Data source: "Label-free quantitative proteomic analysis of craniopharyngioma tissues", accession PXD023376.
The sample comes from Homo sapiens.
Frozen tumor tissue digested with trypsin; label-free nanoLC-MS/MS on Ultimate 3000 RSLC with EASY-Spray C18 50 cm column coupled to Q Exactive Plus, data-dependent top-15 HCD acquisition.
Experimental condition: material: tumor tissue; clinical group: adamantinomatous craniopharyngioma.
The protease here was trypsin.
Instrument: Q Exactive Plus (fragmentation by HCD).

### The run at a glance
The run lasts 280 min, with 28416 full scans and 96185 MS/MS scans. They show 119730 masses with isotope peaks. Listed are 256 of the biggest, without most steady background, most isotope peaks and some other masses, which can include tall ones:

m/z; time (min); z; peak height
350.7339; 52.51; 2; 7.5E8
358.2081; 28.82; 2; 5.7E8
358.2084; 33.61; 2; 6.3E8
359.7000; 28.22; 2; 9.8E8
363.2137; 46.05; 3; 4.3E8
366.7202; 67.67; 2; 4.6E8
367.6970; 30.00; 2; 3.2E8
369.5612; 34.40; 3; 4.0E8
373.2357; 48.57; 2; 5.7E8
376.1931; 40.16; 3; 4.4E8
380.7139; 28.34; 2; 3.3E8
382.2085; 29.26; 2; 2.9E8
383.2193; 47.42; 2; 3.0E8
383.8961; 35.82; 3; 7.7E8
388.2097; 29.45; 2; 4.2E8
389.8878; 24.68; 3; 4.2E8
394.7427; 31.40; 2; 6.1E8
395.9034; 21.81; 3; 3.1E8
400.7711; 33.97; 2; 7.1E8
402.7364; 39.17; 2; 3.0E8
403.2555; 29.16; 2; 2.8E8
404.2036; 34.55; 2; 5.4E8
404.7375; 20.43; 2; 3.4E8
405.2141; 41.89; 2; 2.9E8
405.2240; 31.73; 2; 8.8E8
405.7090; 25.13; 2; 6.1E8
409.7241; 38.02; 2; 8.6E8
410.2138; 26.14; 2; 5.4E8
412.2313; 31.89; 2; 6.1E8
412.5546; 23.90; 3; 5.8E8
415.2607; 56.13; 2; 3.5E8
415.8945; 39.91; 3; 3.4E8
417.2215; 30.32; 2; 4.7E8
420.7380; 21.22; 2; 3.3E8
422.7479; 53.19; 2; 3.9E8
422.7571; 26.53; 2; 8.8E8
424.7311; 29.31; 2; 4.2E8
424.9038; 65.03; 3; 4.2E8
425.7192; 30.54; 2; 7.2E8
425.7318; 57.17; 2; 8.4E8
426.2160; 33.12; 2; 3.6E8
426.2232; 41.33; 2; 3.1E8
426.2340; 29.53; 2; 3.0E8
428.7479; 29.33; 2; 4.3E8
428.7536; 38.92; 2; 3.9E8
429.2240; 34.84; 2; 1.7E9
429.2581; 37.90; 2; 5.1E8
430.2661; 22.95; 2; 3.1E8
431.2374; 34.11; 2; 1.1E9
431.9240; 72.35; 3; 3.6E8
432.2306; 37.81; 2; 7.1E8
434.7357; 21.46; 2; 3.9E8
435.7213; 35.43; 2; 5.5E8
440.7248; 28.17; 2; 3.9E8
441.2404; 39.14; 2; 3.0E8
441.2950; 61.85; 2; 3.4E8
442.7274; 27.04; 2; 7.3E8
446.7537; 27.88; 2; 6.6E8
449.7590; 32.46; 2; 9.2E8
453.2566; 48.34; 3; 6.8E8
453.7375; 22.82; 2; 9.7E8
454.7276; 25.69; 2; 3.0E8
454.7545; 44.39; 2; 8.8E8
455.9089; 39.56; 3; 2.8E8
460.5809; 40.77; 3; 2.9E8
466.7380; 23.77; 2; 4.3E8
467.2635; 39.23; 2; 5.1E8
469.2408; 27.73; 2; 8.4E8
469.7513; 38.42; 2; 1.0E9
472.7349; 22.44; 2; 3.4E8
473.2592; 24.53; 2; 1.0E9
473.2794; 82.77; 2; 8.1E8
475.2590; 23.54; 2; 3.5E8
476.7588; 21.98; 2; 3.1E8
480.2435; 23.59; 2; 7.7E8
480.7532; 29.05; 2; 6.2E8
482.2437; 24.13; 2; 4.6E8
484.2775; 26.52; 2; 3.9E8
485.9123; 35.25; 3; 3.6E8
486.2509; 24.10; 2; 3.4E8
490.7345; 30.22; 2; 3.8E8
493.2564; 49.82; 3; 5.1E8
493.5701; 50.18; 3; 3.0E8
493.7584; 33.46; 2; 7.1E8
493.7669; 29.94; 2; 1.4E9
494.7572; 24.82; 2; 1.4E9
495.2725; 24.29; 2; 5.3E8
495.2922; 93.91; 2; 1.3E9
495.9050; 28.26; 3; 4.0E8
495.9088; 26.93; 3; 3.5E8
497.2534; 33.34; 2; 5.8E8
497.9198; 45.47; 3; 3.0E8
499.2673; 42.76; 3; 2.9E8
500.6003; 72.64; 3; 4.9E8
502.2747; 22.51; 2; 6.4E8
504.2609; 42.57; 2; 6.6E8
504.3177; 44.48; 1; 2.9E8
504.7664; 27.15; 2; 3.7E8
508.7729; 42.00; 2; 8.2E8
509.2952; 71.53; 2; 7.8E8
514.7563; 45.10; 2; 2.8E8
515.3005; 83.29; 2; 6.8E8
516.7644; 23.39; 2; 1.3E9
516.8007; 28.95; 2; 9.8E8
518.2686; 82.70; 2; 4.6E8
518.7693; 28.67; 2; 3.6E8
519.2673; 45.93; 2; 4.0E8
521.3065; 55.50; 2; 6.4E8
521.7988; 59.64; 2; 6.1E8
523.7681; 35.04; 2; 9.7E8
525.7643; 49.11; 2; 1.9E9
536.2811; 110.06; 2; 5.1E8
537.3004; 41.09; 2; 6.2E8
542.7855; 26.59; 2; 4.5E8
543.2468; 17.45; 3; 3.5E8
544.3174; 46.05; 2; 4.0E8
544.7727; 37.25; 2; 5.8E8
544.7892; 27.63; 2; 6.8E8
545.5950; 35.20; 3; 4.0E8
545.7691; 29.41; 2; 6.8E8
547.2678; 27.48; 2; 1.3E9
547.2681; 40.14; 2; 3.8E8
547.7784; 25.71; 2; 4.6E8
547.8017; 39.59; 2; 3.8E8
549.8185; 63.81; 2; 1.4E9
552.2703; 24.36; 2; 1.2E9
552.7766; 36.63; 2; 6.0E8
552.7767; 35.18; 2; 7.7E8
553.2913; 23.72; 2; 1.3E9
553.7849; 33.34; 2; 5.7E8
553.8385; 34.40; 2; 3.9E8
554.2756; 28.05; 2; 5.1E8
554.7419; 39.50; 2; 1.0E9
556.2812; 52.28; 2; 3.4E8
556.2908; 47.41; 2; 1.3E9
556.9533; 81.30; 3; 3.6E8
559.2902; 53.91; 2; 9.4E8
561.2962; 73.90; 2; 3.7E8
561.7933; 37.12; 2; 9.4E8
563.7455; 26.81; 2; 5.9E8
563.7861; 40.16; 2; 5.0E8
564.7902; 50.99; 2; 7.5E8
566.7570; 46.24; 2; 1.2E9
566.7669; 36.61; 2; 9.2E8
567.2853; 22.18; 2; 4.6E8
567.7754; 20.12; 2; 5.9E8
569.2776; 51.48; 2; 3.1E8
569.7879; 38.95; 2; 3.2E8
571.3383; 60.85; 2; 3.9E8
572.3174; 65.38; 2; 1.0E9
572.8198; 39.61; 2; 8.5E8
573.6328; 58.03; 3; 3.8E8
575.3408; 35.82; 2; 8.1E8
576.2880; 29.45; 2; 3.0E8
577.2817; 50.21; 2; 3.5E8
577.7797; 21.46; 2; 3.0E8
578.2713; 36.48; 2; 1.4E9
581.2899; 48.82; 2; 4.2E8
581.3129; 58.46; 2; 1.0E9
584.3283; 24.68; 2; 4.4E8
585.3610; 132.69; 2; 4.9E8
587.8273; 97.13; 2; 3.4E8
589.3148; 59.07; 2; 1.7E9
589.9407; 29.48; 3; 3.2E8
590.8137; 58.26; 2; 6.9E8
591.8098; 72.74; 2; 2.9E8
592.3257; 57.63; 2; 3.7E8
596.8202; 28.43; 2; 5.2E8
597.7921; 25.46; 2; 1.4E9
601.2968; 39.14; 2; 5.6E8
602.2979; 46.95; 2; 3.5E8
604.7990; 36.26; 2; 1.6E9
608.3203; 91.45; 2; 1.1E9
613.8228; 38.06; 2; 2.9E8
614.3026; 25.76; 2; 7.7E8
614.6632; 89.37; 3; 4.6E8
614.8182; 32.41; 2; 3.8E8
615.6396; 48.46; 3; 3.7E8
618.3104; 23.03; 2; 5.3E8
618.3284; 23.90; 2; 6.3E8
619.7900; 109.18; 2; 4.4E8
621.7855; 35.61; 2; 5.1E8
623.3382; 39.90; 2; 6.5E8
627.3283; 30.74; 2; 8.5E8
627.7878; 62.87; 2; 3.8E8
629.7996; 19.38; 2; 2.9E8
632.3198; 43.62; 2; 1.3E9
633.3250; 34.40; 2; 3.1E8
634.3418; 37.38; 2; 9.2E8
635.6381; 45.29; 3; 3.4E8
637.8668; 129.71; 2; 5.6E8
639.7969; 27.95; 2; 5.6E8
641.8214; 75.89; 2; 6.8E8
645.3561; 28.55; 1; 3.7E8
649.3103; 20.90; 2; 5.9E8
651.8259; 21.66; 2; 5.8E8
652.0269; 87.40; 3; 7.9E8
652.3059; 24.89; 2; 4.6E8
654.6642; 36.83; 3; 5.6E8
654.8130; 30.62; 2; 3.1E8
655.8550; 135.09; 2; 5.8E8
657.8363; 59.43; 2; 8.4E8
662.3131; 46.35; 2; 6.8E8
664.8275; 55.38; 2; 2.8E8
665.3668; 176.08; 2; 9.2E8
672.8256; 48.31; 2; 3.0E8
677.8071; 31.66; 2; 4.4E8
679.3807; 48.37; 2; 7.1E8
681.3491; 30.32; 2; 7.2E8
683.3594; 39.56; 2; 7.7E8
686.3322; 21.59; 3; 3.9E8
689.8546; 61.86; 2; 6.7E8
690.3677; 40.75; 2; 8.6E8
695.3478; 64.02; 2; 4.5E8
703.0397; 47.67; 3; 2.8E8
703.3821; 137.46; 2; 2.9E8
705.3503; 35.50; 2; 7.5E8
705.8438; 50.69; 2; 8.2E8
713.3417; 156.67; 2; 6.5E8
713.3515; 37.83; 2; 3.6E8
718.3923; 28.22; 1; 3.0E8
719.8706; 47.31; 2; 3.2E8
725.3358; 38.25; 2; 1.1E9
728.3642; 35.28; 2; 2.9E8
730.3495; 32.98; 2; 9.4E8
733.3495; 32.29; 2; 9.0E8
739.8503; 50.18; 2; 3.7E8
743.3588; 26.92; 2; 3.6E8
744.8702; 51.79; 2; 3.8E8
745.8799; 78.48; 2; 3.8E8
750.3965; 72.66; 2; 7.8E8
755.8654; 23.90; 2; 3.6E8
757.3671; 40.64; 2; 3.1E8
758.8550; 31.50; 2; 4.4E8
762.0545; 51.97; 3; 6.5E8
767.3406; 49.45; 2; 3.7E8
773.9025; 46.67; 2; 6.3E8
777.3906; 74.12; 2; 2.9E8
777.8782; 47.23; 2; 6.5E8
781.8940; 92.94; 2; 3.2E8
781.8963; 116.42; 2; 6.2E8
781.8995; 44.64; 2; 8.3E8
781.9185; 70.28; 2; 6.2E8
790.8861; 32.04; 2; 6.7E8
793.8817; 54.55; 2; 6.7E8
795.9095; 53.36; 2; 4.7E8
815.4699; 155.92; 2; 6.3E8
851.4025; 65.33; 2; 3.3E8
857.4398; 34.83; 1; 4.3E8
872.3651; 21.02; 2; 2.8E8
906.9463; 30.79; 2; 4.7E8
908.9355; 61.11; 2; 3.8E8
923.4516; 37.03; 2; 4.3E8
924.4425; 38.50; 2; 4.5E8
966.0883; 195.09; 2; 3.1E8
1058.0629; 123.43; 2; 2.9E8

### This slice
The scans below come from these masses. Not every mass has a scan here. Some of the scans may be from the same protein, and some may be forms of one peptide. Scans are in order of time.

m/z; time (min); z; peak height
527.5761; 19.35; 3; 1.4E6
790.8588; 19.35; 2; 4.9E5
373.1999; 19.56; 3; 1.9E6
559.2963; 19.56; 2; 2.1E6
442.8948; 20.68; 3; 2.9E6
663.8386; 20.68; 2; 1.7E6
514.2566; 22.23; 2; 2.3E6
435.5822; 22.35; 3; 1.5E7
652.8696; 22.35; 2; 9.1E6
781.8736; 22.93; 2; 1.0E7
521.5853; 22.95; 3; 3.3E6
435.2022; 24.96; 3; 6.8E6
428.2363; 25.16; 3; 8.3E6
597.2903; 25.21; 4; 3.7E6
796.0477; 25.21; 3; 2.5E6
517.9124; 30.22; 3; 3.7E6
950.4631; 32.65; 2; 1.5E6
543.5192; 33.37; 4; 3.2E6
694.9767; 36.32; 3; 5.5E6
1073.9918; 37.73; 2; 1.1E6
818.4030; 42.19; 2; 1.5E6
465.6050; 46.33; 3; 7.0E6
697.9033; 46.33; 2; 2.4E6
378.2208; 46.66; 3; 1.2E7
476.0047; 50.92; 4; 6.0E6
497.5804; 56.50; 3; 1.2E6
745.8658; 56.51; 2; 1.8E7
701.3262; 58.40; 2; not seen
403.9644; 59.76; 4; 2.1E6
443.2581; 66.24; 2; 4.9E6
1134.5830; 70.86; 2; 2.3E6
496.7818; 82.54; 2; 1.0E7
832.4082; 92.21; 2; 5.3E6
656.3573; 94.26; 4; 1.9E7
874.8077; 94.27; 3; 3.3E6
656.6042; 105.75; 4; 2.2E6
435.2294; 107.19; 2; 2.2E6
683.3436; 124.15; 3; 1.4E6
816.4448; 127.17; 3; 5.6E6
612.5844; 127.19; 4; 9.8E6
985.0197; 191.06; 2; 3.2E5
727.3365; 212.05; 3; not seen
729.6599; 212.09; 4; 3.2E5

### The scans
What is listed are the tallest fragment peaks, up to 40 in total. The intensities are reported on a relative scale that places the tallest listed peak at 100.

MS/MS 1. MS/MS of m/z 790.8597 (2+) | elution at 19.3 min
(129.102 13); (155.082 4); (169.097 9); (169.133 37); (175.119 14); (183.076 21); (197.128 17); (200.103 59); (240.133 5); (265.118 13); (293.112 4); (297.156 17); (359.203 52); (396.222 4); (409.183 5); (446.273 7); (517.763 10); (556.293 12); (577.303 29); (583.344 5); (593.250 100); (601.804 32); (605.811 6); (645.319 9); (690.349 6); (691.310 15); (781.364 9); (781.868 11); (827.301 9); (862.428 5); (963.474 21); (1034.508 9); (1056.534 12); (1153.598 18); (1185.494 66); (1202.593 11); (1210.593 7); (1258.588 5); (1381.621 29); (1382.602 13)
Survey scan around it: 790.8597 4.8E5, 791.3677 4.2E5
Fragment assignments: {"y1": 175.119, "y3": 359.203, "y10": 1185.494, "y10^2": 593.250, "y12": 1381.621, "y12^2": 691.310, "b2": 200.103, "b3": 297.156, "b4": 396.222, "y7-18": 781.364, "b2-17": 183.076, "int PV-28": 169.133, "int PV": 197.128}
Top candidate: AQPVPC[Carbamidomethyl]ETHSDPSR
Assignment confidence: very likely
Also possible: -

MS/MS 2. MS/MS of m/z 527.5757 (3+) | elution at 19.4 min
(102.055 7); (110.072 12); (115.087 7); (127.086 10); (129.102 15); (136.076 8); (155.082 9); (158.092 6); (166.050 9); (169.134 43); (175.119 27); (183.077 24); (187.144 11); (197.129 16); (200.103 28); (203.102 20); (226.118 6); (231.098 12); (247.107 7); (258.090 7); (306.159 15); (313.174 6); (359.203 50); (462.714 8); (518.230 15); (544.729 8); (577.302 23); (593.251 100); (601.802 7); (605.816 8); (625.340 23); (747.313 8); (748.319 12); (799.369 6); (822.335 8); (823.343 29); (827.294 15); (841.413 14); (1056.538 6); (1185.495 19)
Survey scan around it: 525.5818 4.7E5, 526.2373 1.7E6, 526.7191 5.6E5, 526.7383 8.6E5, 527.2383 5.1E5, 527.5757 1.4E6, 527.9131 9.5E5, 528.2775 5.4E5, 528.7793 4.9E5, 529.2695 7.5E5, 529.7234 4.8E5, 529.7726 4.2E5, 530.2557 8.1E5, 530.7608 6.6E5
Same neutral mass as scan 1, in a different charge state and at about the same time. The peaks in common include that scan's b2, y1, y3, y10 and y10^2.
Fragment assignments: {"y1": 175.119, "y3": 359.203, "y7": 799.369, "y9^2": 544.729, "y10": 1185.495, "y10^2": 593.251, "b2": 200.103, "y1-17": 158.092, "b2-17": 183.077, "int PV-28": 169.134, "int PV": 197.129, "int ET-28": 203.102, "int QP": 226.118, "int ET": 231.098, "int PC[Carbamidomethyl]": 258.090, "imm. E": 102.055, "imm. H": 110.072}
Top candidate: AQPVPC[Carbamidomethyl]ETHSDPSR
Assignment confidence: very likely
Also possible: -

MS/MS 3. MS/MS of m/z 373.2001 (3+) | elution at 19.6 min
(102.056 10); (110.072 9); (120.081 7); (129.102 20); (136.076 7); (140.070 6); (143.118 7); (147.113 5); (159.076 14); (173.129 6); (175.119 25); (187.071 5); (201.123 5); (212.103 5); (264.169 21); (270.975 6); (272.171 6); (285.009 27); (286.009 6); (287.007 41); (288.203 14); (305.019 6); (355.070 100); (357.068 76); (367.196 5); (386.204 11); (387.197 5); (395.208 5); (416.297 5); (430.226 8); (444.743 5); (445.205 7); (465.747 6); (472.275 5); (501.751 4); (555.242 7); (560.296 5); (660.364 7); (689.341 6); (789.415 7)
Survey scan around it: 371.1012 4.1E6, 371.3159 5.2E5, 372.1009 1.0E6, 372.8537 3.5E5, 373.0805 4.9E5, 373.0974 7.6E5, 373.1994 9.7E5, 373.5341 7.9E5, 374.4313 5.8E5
Fragment assignments: {"y1": 175.119, "y2": 288.203, "y3": 416.297, "y5": 660.364, "y6": 789.415, "y6^2": 395.208, "y7^2": 444.743, "y4-18^2": 264.169, "y6-18^2": 386.204, "b2-18": 212.103, "b5-18": 555.242, "precursor-18^3": 367.196, "imm. E": 102.056}
Top candidate: QTVEDEKLR
Assignment confidence: near certain
Also possible: -

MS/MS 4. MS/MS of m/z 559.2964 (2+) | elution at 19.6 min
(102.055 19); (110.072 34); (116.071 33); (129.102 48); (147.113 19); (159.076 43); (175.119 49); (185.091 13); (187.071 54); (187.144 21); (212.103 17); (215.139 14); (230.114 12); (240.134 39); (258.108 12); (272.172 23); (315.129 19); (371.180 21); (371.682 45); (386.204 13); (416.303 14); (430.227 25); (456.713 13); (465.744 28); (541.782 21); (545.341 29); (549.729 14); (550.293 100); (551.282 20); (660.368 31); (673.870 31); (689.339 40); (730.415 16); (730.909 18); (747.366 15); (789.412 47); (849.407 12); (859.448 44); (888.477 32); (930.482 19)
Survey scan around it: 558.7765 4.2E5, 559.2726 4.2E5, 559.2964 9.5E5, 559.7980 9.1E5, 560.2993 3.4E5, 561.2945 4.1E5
Same neutral mass as scan 3, in a different charge state and at about the same time. Recurring here: that scan's y1, y3, y5 and y6.
Fragment assignments: {"y1": 175.119, "y3": 416.303, "y4": 545.341, "y5": 660.368, "y6": 789.412, "y7": 888.477, "b2": 230.114, "y6-18^2": 386.204, "b2-18": 212.103, "precursor-18^2": 550.293, "imm. E": 102.055}
Top candidate: QTVEDEKLR
Assignment confidence: near certain
Also possible: -

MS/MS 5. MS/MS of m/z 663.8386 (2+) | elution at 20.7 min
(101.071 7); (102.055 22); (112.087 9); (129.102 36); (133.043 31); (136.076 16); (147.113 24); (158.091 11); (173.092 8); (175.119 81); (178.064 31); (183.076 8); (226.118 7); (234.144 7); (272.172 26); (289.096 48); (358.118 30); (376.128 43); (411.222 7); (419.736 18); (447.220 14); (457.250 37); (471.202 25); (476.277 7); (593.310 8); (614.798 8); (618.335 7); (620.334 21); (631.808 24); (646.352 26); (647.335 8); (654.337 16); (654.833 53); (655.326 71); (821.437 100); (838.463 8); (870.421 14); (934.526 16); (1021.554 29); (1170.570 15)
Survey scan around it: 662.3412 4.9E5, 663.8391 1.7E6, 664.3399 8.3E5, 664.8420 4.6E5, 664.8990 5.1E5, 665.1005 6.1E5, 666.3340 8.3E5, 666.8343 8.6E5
Fragment assignments: {"y1": 175.119, "y4": 457.250, "y7": 838.463, "y7^2": 419.736, "y8^2": 476.277, "b2": 289.096, "b3": 376.128, "b7": 870.421, "y1-17": 158.091, "y7-17": 821.437, "y7-17^2": 411.222, "y8-17": 934.526, "y9-17": 1021.554, "b3-18": 358.118, "b4-18": 471.202, "a1": 133.043, "precursor-18^2": 654.833, "precursor-17^2": 655.326, "int PQ": 226.118, "imm. Q": 101.071, "imm. R-17": 112.087}
Top candidate: C[Carbamidomethyl]QSLPQRPNAR
Assignment confidence: near certain
Also possible: -

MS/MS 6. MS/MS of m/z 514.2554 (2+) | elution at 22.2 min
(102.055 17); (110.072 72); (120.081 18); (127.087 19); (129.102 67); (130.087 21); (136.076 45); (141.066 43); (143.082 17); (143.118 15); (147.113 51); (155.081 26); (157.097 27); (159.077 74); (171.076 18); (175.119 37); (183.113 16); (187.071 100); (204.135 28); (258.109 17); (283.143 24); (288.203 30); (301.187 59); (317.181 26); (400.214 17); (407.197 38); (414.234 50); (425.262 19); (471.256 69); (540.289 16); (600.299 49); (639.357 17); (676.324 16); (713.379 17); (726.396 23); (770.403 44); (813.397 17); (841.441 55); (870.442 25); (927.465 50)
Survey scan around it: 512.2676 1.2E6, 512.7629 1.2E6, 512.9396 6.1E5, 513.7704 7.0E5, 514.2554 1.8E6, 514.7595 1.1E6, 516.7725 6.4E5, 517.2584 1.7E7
Fragment assignments: {"y1": 147.113, "y2": 204.135, "y3": 317.181, "y4": 414.234, "y5": 471.256, "y6": 600.299, "y7": 713.379, "y8": 770.403, "y9": 841.441, "b2": 187.071, "b3": 258.109, "y1-18": 129.102, "y1-17": 130.087, "a2": 159.077, "int GP-28": 127.087, "int P[Oxidation]G-28": 143.082, "int GP": 155.081, "int P[Oxidation]G": 171.076, "imm. E": 102.055}
Top candidate: GEAGLEGPP[Oxidation]GK
Assignment confidence: likely
Also possible: GEAGLEGP[Oxidation]PGK (long shot)
Positional isomers that this scan does not fully resolve.

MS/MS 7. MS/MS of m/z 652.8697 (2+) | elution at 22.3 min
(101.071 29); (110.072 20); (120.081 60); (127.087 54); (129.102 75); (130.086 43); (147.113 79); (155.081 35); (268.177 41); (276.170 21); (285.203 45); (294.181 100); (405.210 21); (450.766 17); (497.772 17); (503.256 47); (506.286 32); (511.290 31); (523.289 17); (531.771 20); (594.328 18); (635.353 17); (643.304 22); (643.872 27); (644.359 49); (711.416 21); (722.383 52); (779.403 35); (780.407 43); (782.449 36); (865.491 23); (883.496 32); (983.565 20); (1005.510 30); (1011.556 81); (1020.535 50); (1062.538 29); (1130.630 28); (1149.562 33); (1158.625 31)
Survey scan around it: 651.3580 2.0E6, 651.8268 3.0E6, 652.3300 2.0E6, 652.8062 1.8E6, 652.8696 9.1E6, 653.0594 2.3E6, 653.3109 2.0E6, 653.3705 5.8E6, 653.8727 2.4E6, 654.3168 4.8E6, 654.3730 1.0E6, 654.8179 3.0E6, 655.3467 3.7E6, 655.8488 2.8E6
Fragment assignments: {"y1": 147.113, "y2": 294.181, "y4": 523.289, "y5": 594.328, "y9": 1020.535, "b2": 285.203, "b6": 711.416, "b7": 782.449, "b8": 883.496, "b9": 1011.556, "b9^2": 506.286, "b10": 1158.625, "y1-18": 129.102, "y1-17": 130.086, "y2-18": 276.170, "y3-17": 405.210, "b2-17": 268.177, "b8-18": 865.491, "b9-17^2": 497.772, "a9": 983.565, "a10": 1130.630, "precursor-17^2": 644.359, "imm. Q": 101.071, "imm. F": 120.081}
Top candidate: KRPETVATQFK
Assignment confidence: near certain
Also possible: -

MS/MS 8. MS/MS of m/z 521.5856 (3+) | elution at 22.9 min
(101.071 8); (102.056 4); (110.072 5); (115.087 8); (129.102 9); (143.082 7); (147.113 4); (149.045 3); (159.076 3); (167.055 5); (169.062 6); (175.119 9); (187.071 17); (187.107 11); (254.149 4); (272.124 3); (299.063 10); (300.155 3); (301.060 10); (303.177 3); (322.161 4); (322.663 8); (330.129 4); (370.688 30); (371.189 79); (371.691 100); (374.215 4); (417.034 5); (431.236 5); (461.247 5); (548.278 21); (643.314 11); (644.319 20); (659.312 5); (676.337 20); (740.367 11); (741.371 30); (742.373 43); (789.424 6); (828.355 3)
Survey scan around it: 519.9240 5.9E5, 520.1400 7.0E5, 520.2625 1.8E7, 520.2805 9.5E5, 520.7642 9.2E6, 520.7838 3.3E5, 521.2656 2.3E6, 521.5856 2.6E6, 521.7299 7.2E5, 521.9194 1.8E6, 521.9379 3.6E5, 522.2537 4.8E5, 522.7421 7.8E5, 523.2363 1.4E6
Fragment assignments: {"y1": 175.119, "y2": 303.177, "y3": 374.215, "y4": 461.247, "y5": 548.278, "y6": 676.337, "y7": 789.424, "b2": 143.082, "b3": 272.124, "y6-17": 659.312, "a2": 115.087, "imm. Q": 101.071, "imm. E": 102.056}
Top candidate: AAEESASQIQSSAQR
Assignment confidence: near certain
Also possible: -

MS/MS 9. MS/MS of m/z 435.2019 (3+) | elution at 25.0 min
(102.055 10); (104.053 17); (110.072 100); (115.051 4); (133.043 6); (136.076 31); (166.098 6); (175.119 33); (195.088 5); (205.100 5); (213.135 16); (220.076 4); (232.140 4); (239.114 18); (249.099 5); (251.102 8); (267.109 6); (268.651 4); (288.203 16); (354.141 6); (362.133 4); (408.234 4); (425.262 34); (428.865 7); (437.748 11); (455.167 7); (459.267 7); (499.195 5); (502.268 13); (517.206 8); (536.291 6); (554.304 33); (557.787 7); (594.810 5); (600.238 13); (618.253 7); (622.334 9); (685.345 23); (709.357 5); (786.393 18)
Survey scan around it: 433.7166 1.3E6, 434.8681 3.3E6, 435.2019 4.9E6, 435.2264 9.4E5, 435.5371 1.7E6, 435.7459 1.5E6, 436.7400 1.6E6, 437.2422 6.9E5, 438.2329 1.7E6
Fragment assignments: {"y3^2": 205.100, "y5": 685.345, "imm. E": 102.055, "imm. M": 104.053, "imm. Y": 136.076}
Top candidate: TEDTTAIYMMK
Assignment confidence: toss-up
Also possible: WLDDEGQDGLR (long shot)
The fragments do not clearly separate these candidates.

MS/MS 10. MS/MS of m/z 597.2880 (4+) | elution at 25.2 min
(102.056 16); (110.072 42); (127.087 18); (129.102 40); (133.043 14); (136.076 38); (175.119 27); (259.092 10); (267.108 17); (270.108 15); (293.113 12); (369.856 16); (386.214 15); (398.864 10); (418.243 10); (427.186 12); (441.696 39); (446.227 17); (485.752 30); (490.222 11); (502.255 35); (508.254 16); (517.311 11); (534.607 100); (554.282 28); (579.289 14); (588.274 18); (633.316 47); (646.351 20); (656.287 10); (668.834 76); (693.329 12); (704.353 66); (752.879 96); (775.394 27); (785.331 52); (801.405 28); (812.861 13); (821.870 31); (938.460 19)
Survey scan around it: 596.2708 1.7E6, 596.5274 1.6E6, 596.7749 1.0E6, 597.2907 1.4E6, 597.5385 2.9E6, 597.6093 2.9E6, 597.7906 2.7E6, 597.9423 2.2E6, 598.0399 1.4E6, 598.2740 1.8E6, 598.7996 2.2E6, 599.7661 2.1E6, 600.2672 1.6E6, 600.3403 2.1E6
Fragment assignments: {"y1": 175.119, "y4": 386.214, "y9^2": 485.752, "y10^2": 554.282, "y10^3": 369.856, "y11^3": 398.864, "y12^2": 633.316, "y13^2": 668.834, "y13^3": 446.227, "y14^2": 704.353, "y15^2": 752.879, "y15^3": 502.255, "y16^2": 801.405, "y16^3": 534.607, "b3": 270.108, "b6": 656.287, "b7": 785.331, "b8^2": 441.696, "b9^2": 490.222, "a2": 127.087, "int EE": 259.092, "imm. E": 102.056, "imm. H": 110.072}
Top candidate: GPDKEEEPPAAASHGQGWRPGGR
Assignment confidence: near certain
Also possible: -
Another precursor seems to contribute: HELQANC[Carbamidomethyl]YEEVKDR (3+), giving b2 267.108, y3 418.243, b4 508.254, y4 517.311, b5 579.289, y5 646.351, b6 693.329, y6 775.394, y7 938.460

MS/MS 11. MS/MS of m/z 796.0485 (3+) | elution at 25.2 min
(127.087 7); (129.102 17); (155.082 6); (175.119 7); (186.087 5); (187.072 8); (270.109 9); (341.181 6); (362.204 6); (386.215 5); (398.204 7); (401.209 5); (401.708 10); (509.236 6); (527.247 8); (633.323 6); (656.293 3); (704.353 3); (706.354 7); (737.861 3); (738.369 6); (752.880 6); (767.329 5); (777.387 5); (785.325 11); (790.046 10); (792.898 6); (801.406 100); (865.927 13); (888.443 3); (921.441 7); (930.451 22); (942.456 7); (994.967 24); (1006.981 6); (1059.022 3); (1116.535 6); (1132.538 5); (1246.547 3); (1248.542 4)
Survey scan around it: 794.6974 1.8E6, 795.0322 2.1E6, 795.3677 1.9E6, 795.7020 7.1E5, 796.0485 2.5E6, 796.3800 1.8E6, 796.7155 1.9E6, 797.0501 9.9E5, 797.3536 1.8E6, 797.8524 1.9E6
The same neutral mass as scan 10, at another charge and at about the same time. The peaks in common include that scan's b6, b7, y1, y4, y12^2, y14^2, y15^2 and y16^2.
Fragment assignments: {"y1": 175.119, "y4": 386.215, "y12^2": 633.323, "y14^2": 704.353, "y15^2": 752.880, "y16^2": 801.406, "y17^2": 865.927, "y18^2": 930.451, "y19^2": 994.967, "y20^2": 1059.022, "y21^2": 1116.535, "b2": 155.082, "b3": 270.109, "b4": 398.204, "b5": 527.247, "b6": 656.293, "b7": 785.325, "y16-17^2": 792.898, "y18-18^2": 921.441, "b5-18": 509.236, "b7-18": 767.329, "a2": 127.087, "precursor-18^3": 790.046, "int GQ": 186.087, "int PDK": 341.181}
Top candidate: GPDKEEEPPAAASHGQGWRPGGR
Assignment confidence: near certain
Also possible: -

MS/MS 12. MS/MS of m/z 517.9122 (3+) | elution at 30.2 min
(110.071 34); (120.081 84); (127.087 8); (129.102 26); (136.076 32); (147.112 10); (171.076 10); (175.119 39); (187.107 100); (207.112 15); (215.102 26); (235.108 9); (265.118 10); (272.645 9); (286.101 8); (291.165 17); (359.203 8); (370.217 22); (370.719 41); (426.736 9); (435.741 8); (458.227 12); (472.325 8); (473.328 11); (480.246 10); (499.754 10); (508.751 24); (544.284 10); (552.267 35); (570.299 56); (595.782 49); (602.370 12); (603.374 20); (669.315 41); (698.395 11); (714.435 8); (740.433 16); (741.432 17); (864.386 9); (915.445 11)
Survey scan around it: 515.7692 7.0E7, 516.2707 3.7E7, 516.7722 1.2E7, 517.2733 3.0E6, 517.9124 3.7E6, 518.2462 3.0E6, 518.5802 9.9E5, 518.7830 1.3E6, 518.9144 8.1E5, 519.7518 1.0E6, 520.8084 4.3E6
Fragment assignments: {"y1": 175.119, "y3": 359.203, "y5": 570.299, "y6": 698.395, "y8": 915.445, "y8^2": 458.227, "y9^2": 508.751, "y10^2": 552.267, "y11^2": 595.782, "y12^2": 669.315, "b2": 215.102, "a2": 187.107, "int FS-28": 207.112, "int FS": 235.108, "imm. F": 120.081}
Top candidate: DVFSSTGC[Carbamidomethyl]KPNPSR
Assignment confidence: near certain
Also possible: -

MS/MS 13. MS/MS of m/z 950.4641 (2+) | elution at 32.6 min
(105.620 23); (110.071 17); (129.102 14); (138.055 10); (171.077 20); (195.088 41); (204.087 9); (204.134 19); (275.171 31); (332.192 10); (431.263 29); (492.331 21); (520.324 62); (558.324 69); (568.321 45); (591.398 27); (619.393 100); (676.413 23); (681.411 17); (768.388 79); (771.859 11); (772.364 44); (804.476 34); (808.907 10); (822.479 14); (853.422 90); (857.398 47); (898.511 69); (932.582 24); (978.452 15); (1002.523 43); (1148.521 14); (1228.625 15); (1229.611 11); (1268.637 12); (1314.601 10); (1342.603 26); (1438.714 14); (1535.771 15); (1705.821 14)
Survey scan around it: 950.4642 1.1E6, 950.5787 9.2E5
Fragment assignments: {"y2": 204.134, "y3": 275.171, "y6": 558.324, "y13": 1268.637, "y15": 1438.714, "y16": 1535.771, "y16^2": 768.388, "y18^2": 853.422, "b2": 195.088, "b14": 1342.603, "y1-18": 129.102, "a14": 1314.601, "imm. H": 110.071}
Top candidate: GHP[Oxidation]GPP[Oxidation]GP[Oxidation]P[Oxidation]GEQGLP[Oxidation]GLAGK
Assignment confidence: toss-up
Also possible: -

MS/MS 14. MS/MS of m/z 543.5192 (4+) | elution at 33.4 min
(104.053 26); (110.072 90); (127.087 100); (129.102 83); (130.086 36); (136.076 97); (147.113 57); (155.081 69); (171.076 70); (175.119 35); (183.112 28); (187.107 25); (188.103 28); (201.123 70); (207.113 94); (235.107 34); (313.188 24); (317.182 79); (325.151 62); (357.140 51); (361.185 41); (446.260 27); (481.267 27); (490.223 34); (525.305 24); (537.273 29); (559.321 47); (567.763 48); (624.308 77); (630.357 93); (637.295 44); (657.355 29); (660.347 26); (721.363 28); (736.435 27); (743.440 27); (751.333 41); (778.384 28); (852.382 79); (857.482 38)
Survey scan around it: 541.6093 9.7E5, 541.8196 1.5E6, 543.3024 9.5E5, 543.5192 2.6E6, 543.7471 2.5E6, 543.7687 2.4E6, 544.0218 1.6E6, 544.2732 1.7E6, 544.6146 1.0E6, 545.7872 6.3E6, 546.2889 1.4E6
Fragment assignments: {"y1": 147.113, "y3": 317.182, "y6": 624.308, "y7": 721.363, "y7^2": 361.185, "y8": 778.384, "y12^2": 567.763, "b2": 155.081, "b8": 736.435, "y1-18": 129.102, "y1-17": 130.086, "y2-17": 187.107, "a2": 127.087, "int GPP[Oxidation]G": 325.151, "int P[Oxidation]GAD": 357.140, "imm. M": 104.053, "imm. H": 110.072}
Top candidate: GPLGKP[Oxidation]GLP[Oxidation]GMP[Oxidation]GADGPP[Oxidation]GHP[Oxidation]GK
Assignment confidence: long shot
Also possible: GPLGKP[Oxidation]GLPGM[Oxidation]P[Oxidation]GADGPP[Oxidation]GHP[Oxidation]GK (long shot)
Positional isomers that this scan does not fully resolve.

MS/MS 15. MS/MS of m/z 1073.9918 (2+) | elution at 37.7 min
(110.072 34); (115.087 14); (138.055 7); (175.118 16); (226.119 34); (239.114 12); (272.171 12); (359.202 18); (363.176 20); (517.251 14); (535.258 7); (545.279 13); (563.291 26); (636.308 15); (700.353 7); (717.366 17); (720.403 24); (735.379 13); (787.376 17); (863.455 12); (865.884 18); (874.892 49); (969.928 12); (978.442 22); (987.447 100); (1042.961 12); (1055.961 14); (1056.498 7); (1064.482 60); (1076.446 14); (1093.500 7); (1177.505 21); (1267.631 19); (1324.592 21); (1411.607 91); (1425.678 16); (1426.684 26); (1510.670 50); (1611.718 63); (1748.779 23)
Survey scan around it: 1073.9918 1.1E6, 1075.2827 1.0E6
Fragment assignments: {"y1": 175.118, "y2": 272.171, "y3": 359.202, "y5": 563.291, "y6": 700.353, "y7": 787.376, "y9": 1076.446, "y10": 1177.505, "y12": 1411.607, "y13": 1510.670, "y14": 1611.718, "y15": 1748.779, "y15^2": 874.892, "y17^2": 987.447, "b5": 535.258, "b6": 636.308, "b7": 735.379, "y5-18": 545.279, "y15-18^2": 865.884, "y17-18^2": 978.442, "b5-18": 517.251, "b7-18": 717.366, "precursor-18^2": 1064.482, "int PQ": 226.119, "int HT": 239.114, "int PQH": 363.176, "imm. H": 110.072}
Top candidate: ATPQHTVSFTC[Carbamidomethyl]ESHGFSPR via the M+1 peak
Assignment confidence: very likely
Also possible: -

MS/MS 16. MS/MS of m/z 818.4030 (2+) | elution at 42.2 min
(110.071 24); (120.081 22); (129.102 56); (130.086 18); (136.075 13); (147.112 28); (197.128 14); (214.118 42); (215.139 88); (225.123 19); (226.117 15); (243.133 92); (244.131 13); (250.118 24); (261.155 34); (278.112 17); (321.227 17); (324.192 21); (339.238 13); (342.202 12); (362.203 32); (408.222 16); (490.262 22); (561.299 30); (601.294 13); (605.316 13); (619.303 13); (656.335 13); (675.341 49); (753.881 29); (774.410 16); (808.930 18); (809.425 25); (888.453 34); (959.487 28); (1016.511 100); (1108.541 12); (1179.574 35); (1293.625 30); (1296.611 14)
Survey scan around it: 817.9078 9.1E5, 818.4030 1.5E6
Fragment assignments: {"y1": 147.112, "y3": 362.203, "y4": 490.262, "y5": 561.299, "y6": 675.341, "y7": 774.410, "y8": 888.453, "y9": 959.487, "y10": 1016.511, "y11": 1179.574, "y12": 1293.625, "b2": 243.133, "b3": 342.202, "b5": 619.303, "y1-18": 129.102, "y1-17": 130.086, "b2-18": 225.123, "b3-18": 324.192, "b5-18": 601.294, "a2": 215.139, "int VN": 214.118, "int NY-28": 250.118, "int NY": 278.112, "imm. Y": 136.075}
Top candidate: ELVNYGANVNAQSQK via the M+1 peak
Assignment confidence: very likely
Also possible: ELVN[Deamidated]YGANVNAQSQK (long shot)
The extra dalton could be deamidation or an isotope peak.

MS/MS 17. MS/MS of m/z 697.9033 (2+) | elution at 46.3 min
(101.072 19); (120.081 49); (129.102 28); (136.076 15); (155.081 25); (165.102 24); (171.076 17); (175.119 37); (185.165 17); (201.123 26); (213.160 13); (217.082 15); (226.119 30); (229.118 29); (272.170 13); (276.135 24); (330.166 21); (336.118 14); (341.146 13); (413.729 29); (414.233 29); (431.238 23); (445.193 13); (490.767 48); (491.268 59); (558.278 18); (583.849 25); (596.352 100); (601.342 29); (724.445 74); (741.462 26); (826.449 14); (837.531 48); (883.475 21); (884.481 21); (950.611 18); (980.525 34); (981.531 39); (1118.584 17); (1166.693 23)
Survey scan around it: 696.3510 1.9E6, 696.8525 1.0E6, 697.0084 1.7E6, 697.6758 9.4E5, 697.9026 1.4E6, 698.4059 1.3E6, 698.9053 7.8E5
Fragment assignments: {"y1": 175.119, "y2": 272.170, "y5": 596.352, "y6": 724.445, "y7": 837.531, "y8": 950.611, "y10": 1166.693, "y10^2": 583.849, "b2": 229.118, "b4": 445.193, "b5": 558.278, "a2": 201.123, "int SEL": 330.166}
Top candidate: VESELIKPINPR
Assignment confidence: near certain
Also possible: -

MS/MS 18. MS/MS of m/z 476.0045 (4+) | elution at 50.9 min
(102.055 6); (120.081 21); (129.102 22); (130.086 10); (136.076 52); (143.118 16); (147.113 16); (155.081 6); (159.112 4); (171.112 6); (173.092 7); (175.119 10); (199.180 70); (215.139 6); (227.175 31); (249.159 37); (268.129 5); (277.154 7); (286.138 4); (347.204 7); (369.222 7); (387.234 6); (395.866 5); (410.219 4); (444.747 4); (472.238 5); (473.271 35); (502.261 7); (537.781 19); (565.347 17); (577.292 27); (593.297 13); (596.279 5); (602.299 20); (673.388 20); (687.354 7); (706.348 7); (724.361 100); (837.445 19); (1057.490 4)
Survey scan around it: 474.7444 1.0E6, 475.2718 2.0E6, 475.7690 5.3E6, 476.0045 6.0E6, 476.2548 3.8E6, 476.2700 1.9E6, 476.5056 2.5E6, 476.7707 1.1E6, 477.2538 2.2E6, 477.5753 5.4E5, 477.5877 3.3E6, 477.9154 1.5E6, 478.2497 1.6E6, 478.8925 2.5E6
Fragment assignments: {"y1": 175.119, "y7^2": 387.234, "y8^2": 444.747, "imm. E": 102.055}
Top candidate: KDLQLLEDGDLTVIGDR via the M+1 peak
Assignment confidence: long shot
Also possible: -

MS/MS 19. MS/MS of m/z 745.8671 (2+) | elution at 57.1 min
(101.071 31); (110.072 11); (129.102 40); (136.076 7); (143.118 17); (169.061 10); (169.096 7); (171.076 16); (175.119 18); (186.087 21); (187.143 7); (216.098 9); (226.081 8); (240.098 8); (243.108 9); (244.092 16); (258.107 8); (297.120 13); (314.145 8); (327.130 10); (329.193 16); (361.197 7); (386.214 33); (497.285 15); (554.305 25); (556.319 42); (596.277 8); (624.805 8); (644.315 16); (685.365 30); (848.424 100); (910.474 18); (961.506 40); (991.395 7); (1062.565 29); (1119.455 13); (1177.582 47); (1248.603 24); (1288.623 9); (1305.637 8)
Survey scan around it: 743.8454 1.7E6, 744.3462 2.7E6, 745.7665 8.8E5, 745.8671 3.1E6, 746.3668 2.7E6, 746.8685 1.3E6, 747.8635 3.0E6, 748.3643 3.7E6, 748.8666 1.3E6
Fragment assignments: {"y1": 175.119, "y3": 329.193, "y4": 386.214, "y6": 556.319, "y7": 685.365, "y8": 848.424, "y9": 961.506, "y10": 1062.565, "y11": 1177.582, "y12": 1305.637, "b2": 186.087, "b3": 314.145, "y12-17": 1288.623, "y12-18^2": 644.315, "b2-17": 169.061, "b3-17": 297.120, "int QD-28": 216.098, "int NQ": 243.108, "int QD": 244.092, "imm. Q": 101.071, "imm. Y": 136.076}
Top candidate: ANQDTIYEGIGGPR
Assignment confidence: near certain
Also possible: -

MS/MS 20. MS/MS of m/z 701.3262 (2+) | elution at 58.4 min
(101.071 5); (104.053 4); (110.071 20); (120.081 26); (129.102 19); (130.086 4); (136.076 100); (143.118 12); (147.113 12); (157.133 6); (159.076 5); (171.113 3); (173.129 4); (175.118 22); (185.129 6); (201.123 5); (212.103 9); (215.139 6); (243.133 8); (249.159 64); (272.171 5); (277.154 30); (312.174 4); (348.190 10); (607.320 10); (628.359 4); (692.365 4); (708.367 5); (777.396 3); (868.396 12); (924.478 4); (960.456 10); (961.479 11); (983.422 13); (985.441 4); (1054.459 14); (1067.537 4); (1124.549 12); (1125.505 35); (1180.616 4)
Fragment assignments: {"y1": 175.118, "y2": 272.171, "y5": 607.320, "y6": 708.367, "y7": 868.396, "y9": 1054.459, "y10": 1125.505, "b2": 277.154, "b3": 348.190, "a2": 249.159, "int LA-28": 157.133, "int LA": 185.129, "imm. F": 120.081, "imm. Y": 136.076}
Top candidate: YLAADC[Carbamidomethyl]TSTFPR
Assignment confidence: near certain
Also possible: -

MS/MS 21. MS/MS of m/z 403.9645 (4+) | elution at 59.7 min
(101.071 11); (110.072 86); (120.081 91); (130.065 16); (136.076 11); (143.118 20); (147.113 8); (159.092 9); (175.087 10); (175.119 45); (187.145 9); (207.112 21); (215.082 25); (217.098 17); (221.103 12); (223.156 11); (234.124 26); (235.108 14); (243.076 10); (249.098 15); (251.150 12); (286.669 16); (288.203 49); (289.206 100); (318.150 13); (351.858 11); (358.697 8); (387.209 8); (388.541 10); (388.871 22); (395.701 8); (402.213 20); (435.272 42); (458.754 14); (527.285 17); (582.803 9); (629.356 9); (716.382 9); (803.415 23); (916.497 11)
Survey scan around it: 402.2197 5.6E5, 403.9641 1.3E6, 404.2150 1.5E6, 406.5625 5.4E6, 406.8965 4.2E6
Fragment assignments: {"y1": 175.119, "y2": 288.203, "y3": 435.272, "y4^2": 286.669, "y5": 629.356, "y6": 716.382, "y6^2": 358.697, "y7": 803.415, "y7^2": 402.213, "y8": 916.497, "y8^2": 458.754, "y9^2": 527.285, "y9^3": 351.858, "y10-17^2": 582.803, "a2": 234.124, "int HL-28": 223.156, "int HL": 251.150, "imm. Q": 101.071, "imm. H": 110.072, "imm. F": 120.081}
Top candidate: NFGLQHLSSGHFLR
Assignment confidence: near certain
Also possible: -

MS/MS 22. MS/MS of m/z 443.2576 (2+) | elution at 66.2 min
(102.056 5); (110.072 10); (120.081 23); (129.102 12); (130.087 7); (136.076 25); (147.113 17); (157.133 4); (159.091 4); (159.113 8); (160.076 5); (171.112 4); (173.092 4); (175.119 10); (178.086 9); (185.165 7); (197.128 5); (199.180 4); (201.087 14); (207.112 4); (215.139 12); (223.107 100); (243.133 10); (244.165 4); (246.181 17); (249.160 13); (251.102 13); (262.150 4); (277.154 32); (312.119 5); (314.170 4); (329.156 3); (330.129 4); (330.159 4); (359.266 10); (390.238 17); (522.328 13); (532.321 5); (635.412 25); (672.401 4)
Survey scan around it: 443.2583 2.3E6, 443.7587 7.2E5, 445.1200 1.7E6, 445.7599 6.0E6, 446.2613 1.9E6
Fragment assignments: {"y1": 147.113, "y2": 246.181, "y3": 359.266, "y4": 522.328, "y5": 635.412, "b2": 251.102, "y1-18": 129.102, "y1-17": 130.087, "a2": 223.107, "int YL-28": 249.160, "int YL": 277.154, "int LYL": 390.238, "imm. Y": 136.076}
Top candidate: SYLYLVK
Assignment confidence: near certain
Also possible: -

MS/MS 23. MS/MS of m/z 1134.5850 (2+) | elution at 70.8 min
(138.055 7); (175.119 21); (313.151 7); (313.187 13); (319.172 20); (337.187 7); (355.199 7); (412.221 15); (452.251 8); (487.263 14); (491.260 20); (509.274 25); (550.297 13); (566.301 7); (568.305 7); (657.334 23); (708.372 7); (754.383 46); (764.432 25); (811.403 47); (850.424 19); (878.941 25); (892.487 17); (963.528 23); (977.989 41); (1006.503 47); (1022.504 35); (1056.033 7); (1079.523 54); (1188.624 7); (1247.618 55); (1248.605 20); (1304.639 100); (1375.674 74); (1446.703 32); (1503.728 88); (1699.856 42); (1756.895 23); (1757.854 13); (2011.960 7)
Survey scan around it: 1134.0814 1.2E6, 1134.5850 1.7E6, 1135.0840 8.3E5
Fragment assignments: {"y1": 175.119, "y5": 487.263, "y15^2": 754.383, "y16^2": 811.403}
Top candidate: TFNVALNARYSRSSAAAGAPSR via the M+1 peak
Assignment confidence: long shot
Also possible: SPGPLAAAVAGAALAGAGAAWHHSR via the M+1 peak (long shot)
The fragments do not clearly separate these candidates.

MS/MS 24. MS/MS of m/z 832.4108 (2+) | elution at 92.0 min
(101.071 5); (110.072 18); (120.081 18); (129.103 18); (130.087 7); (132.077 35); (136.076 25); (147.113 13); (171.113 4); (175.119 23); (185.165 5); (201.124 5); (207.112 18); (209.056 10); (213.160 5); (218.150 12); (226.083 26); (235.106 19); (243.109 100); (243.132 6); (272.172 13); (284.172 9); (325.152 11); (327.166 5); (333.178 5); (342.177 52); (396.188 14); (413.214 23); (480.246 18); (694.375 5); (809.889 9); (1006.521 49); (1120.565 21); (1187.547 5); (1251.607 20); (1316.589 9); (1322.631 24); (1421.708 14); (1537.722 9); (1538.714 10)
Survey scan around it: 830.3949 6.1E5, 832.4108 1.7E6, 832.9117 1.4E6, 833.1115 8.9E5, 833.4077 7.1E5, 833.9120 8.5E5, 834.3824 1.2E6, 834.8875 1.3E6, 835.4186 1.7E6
Fragment assignments: {"y1": 147.113, "y2": 218.150, "y3": 333.178, "y4": 480.246, "y6": 694.375, "y9": 1006.521, "y10": 1120.565, "y11": 1251.607, "y12": 1322.631, "y13": 1421.708, "b2": 243.109, "b3": 342.177, "b4": 413.214, "y1-18": 129.103, "y1-17": 130.087, "y2-17": 201.124, "b2-17": 226.083, "b3-17": 325.152, "b4-17": 396.188, "int VA": 171.113, "imm. Q": 101.071, "imm. F": 120.081}
Top candidate: NQVAMNPTNTIFDAK
Assignment confidence: near certain
Also possible: -

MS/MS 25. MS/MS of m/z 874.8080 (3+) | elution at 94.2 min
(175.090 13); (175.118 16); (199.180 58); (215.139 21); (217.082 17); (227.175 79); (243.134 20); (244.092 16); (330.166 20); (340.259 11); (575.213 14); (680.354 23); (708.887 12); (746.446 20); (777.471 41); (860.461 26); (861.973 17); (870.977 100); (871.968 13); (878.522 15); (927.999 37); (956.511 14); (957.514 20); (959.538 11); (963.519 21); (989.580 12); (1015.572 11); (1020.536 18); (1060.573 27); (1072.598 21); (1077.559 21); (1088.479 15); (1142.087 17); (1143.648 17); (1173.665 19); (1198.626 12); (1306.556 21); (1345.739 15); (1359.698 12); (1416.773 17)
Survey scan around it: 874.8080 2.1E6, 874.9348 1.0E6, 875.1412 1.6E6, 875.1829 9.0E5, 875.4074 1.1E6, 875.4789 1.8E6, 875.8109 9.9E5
Fragment assignments: {"y1": 175.118, "y7": 777.471, "y8": 878.522, "y9": 1015.572, "y10": 1072.598, "y11": 1143.648, "y13": 1345.739, "y14": 1416.773, "y14^2": 708.887, "y17^2": 870.977, "y18^2": 927.999, "y19^2": 963.519, "y20^2": 1020.536, "y21^2": 1077.559, "y22^2": 1142.087, "y23^2": 1198.626, "b2": 227.175, "b3": 340.259, "y17-18^2": 861.973, "b6-17": 680.354, "a2": 199.180, "int LE-28": 215.139, "int LE": 243.134, "int EN": 244.092}
Top candidate: LLLENNANPNLATTAGHTPLHIAAR
Assignment confidence: near certain
Also possible: -

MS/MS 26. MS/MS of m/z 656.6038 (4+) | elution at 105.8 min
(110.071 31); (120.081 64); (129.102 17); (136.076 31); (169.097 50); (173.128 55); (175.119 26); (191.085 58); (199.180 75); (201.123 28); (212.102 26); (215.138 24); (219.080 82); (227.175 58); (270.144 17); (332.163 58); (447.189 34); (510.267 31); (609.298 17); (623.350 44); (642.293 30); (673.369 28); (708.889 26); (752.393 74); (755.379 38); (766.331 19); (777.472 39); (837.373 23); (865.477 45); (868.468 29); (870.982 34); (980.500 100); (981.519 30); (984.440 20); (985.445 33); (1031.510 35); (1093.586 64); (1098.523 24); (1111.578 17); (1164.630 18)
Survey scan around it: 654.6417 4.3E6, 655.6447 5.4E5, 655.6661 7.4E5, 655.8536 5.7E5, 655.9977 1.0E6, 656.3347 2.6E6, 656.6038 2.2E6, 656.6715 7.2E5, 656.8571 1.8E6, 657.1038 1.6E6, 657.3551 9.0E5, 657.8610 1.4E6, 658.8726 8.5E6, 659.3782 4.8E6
Fragment assignments: {"y1": 175.119, "y7": 777.472, "y13^2": 673.369, "y14^2": 708.889, "y17^2": 870.982, "b2": 227.175, "b9": 980.500, "a2": 199.180, "imm. H": 110.071}
Top candidate: LLLEN[Deamidated]NANPNLATTAGHTPLHIAAR
Assignment confidence: long shot
Also possible: LLLENN[Deamidated]ANPNLATTAGHTPLHIAAR (long shot); LLLENNAN[Deamidated]PNLATTAGHTPLHIAAR (long shot)
Positional isomers that this scan does not fully resolve.

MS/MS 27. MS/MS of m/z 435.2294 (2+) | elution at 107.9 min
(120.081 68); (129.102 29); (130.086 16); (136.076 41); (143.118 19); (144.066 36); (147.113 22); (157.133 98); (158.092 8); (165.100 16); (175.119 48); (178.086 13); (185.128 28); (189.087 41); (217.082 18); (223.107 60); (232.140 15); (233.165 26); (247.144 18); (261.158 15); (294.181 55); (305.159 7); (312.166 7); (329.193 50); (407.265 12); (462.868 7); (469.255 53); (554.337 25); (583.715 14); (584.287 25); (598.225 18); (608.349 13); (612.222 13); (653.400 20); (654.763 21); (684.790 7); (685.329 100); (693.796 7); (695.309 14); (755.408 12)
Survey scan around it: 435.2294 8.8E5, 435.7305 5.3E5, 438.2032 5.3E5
Fragment assignments: {"y1": 175.119, "y3": 469.255, "y4": 584.287, "y5": 685.329, "b2": 185.128, "y1-17": 158.092, "y2-17": 305.159, "a2": 157.133, "imm. F": 120.081}
Top candidate: ALTDFFR
Assignment confidence: near certain
Also possible: -

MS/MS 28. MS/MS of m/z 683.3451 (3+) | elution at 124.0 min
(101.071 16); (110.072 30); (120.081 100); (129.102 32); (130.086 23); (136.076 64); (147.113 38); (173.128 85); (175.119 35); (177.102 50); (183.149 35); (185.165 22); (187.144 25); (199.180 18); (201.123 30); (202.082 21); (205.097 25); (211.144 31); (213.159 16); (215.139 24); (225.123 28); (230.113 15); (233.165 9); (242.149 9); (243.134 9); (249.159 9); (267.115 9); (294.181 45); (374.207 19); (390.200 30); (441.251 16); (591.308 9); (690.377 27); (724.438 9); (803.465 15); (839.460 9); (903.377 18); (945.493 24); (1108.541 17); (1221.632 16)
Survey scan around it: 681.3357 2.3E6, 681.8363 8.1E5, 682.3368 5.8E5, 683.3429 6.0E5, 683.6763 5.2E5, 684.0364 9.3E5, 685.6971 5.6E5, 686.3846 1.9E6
Fragment assignments: {"y1": 147.113, "y3^2": 173.128, "y6": 724.438, "y7": 839.460, "b2": 205.097, "y1-18": 129.102, "y1-17": 130.086, "a2": 177.102, "int PL-28": 183.149, "int PL": 211.144, "int LE-28": 215.139, "int LE-18": 225.123, "int LE": 243.134, "int PLY": 374.207, "imm. Q": 101.071, "imm. H": 110.072, "imm. F": 120.081, "imm. Y": 136.076}
Top candidate: GFTPLYMAAQEN[Deamidated]HLEVVK
Assignment confidence: likely
Also possible: -

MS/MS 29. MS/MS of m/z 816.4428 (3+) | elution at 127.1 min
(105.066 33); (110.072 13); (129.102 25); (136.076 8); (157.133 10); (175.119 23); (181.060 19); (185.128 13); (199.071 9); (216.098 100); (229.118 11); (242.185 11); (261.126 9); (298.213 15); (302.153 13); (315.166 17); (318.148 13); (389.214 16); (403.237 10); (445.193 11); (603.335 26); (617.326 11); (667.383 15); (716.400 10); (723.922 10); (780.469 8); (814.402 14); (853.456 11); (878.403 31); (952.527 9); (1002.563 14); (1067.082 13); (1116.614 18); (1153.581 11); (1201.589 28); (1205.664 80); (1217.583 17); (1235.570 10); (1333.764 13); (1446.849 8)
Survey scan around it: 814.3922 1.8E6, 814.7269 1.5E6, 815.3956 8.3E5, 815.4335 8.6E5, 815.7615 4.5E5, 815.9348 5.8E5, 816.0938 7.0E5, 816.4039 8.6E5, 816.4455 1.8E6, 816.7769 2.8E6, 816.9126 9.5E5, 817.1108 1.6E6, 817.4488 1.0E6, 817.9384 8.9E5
Fragment assignments: {"y1": 175.119, "y3": 389.214, "y5": 617.326, "y6": 716.400, "y7": 853.456, "y8": 952.527, "y11": 1205.664, "y11^2": 603.335, "y12": 1333.764, "y12^2": 667.383, "y13": 1446.849, "y13^2": 723.922, "y14^2": 780.469, "y18^2": 1002.563, "y19^2": 1067.082, "y20^2": 1116.614, "b2": 216.098, "b3": 315.166, "b2-17": 199.071, "int VE": 229.118, "int LK": 242.185, "int VETD": 445.193, "imm. H": 110.072}
Top candidate: SQVETDDLILKPGVVHVIDVDR
Assignment confidence: near certain
Also possible: -

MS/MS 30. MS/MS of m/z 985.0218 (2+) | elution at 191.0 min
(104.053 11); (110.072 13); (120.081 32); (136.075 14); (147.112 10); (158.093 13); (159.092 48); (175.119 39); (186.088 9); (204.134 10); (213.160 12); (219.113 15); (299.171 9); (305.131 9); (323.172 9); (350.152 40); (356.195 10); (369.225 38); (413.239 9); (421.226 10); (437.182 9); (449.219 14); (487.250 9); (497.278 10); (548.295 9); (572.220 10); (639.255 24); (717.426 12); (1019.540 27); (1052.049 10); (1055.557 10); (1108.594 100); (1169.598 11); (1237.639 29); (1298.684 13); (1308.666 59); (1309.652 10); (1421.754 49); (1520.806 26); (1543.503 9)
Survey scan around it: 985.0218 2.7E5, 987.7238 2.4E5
Fragment assignments: {"y1": 175.119, "y3": 369.225, "y4": 497.278, "y9": 1108.594, "y10": 1237.639, "y11": 1308.666, "y12": 1421.754, "y13": 1520.806, "b2": 219.113, "b3": 350.152, "b4": 449.219, "b5": 548.295, "y1-17": 158.093, "a4": 421.226, "int VI": 213.160, "int QPP": 323.172, "int VIAE": 413.239, "imm. M": 104.053, "imm. F": 120.081, "imm. W": 159.092}
Top candidate: FAMVVIAEPLQSWQPPR
Assignment confidence: near certain
Also possible: -

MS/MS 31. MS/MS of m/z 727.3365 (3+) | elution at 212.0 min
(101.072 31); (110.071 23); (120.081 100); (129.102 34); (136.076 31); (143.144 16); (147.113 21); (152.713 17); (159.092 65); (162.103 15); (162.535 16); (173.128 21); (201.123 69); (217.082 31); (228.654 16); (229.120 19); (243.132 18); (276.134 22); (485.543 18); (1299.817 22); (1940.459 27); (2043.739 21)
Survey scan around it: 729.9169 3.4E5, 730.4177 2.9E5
Fragment assignments: nothing assigned
Top candidate: unknown

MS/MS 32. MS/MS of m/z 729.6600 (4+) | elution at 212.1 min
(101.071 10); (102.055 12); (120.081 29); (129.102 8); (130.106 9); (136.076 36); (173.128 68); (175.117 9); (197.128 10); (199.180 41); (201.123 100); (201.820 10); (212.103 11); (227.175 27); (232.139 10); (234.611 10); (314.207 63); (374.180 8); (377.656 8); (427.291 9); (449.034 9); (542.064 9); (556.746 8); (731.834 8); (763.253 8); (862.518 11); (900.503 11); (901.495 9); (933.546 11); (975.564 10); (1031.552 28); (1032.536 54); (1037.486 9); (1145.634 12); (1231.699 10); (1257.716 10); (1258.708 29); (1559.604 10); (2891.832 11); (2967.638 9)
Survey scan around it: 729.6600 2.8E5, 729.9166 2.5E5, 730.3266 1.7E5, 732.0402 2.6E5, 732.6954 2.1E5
Fragment assignments: {"y1": 175.117, "y7": 901.495, "b2": 201.123, "b3": 314.207, "b4": 427.291, "a2": 173.128, "int LL-28": 199.180, "int LL": 227.175, "imm. Q": 101.071, "imm. E": 102.055, "imm. F": 120.081, "imm. Y": 136.076}
Top candidate: TVLLLADQM[Oxidation]ISRIEYIHSKNFIHR via the M+2 peak
Assignment confidence: likely
Also possible: -

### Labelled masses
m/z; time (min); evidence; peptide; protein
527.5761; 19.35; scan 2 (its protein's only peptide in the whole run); AQPVPC[Carbamidomethyl]ETHSDPSR; MFSD6 (rests on one peptide)
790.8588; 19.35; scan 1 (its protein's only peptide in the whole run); AQPVPC[Carbamidomethyl]ETHSDPSR; MFSD6 (rests on one peptide)
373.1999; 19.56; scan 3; QTVEDEKLR; HSPA2
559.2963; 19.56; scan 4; QTVEDEKLR; HSPA2
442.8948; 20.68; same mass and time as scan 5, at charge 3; C[Carbamidomethyl]QSLPQRPNAR; LAMB3
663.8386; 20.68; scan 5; C[Carbamidomethyl]QSLPQRPNAR; LAMB3
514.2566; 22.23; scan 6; GEAGLEGPP[Oxidation]GK (uncertain); COL5A1, if the peptide is right
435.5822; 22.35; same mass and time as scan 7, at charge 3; KRPETVATQFK; MYO1C
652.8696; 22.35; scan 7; KRPETVATQFK; MYO1C
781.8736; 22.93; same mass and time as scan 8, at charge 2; AAEESASQIQSSAQR; LAMB3
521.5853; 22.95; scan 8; AAEESASQIQSSAQR; LAMB3
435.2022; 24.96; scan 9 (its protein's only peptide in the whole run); TEDTTAIYMMK (uncertain); KLB, if the peptide is right (rests on one peptide)
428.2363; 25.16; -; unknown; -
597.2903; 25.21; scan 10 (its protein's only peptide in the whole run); GPDKEEEPPAAASHGQGWRPGGR; BSCL2 (rests on one peptide)
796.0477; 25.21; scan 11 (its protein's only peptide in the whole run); GPDKEEEPPAAASHGQGWRPGGR; BSCL2 (rests on one peptide)
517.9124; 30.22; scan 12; DVFSSTGC[Carbamidomethyl]KPNPSR; TBXAS1
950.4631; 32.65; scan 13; GHP[Oxidation]GPP[Oxidation]GP[Oxidation]P[Oxidation]GEQGLP[Oxidation]GLAGK (only a guess); COL5A1, if the peptide is right
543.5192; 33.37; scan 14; GPLGKP[Oxidation]GLP[Oxidation]GMP[Oxidation]GADGPP[Oxidation]GHP[Oxidation]GK (only a guess); COL5A1, if the peptide is right
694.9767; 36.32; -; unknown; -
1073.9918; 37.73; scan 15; ATPQHTVSFTC[Carbamidomethyl]ESHGFSPR via the M+1 peak; -
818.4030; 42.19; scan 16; ELVNYGANVNAQSQK via the M+1 peak; ANK1
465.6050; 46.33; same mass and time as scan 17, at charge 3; VESELIKPINPR; PROS1
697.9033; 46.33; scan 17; VESELIKPINPR; PROS1
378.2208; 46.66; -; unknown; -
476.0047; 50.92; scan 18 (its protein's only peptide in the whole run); KDLQLLEDGDLTVIGDR via the M+1 peak (only a guess); ABCC4, if the peptide is right (rests on one peptide)
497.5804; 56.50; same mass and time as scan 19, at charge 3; ANQDTIYEGIGGPR; COL5A1
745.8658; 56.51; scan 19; ANQDTIYEGIGGPR; COL5A1
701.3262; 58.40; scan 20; YLAADC[Carbamidomethyl]TSTFPR; LAMB3
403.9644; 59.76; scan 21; NFGLQHLSSGHFLR; AK4
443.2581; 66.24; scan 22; SYLYLVK; MYO1C
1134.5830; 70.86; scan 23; TFNVALNARYSRSSAAAGAPSR via the M+1 peak (only a guess); -
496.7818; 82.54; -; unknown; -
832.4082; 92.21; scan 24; NQVAMNPTNTIFDAK; HSPA2
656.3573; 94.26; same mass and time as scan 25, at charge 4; LLLENNANPNLATTAGHTPLHIAAR; ANK1
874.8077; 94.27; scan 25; LLLENNANPNLATTAGHTPLHIAAR; ANK1
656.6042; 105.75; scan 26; LLLEN[Deamidated]NANPNLATTAGHTPLHIAAR (only a guess); ANK1, if the peptide is right
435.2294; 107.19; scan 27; ALTDFFR; GCA
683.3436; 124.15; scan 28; GFTPLYMAAQEN[Deamidated]HLEVVK (uncertain); ANK1 (or a close relative), if the peptide is right
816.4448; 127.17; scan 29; SQVETDDLILKPGVVHVIDVDR; AQP4
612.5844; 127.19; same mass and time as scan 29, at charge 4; SQVETDDLILKPGVVHVIDVDR; AQP4
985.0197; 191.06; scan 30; FAMVVIAEPLQSWQPPR; PLXNB2
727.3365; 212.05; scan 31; unknown; -
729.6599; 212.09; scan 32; TVLLLADQM[Oxidation]ISRIEYIHSKNFIHR via the M+2 peak (uncertain); CSNK1D (or a close relative), if the peptide is right

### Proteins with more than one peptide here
- Scans 3, 4 and 24: 2 peptides of Heat shock-related 70 kDa protein 2 (HSPA2, P54652). These scans cover residues 58-72 and 554-562 of its 639 residues.
- Scans 5, 8 and 20: 3 peptides of Laminin subunit beta-3 (LAMB3, Q13751). These scans cover residues 148-159, 173-183 and 855-869 of its 1172 residues.
- Scans 7 and 22: 2 peptides of Unconventional myosin-Ic (MYO1C, O00159). These scans cover residues 263-269 and 595-605 of its 1063 residues.
- Scans 16 and 25: 2 peptides of Ankyrin-1 (ANK1, P16157). These scans cover residues 96-110 and 488-512 of its 1881 residues. Scans 26 and 28 may belong here too.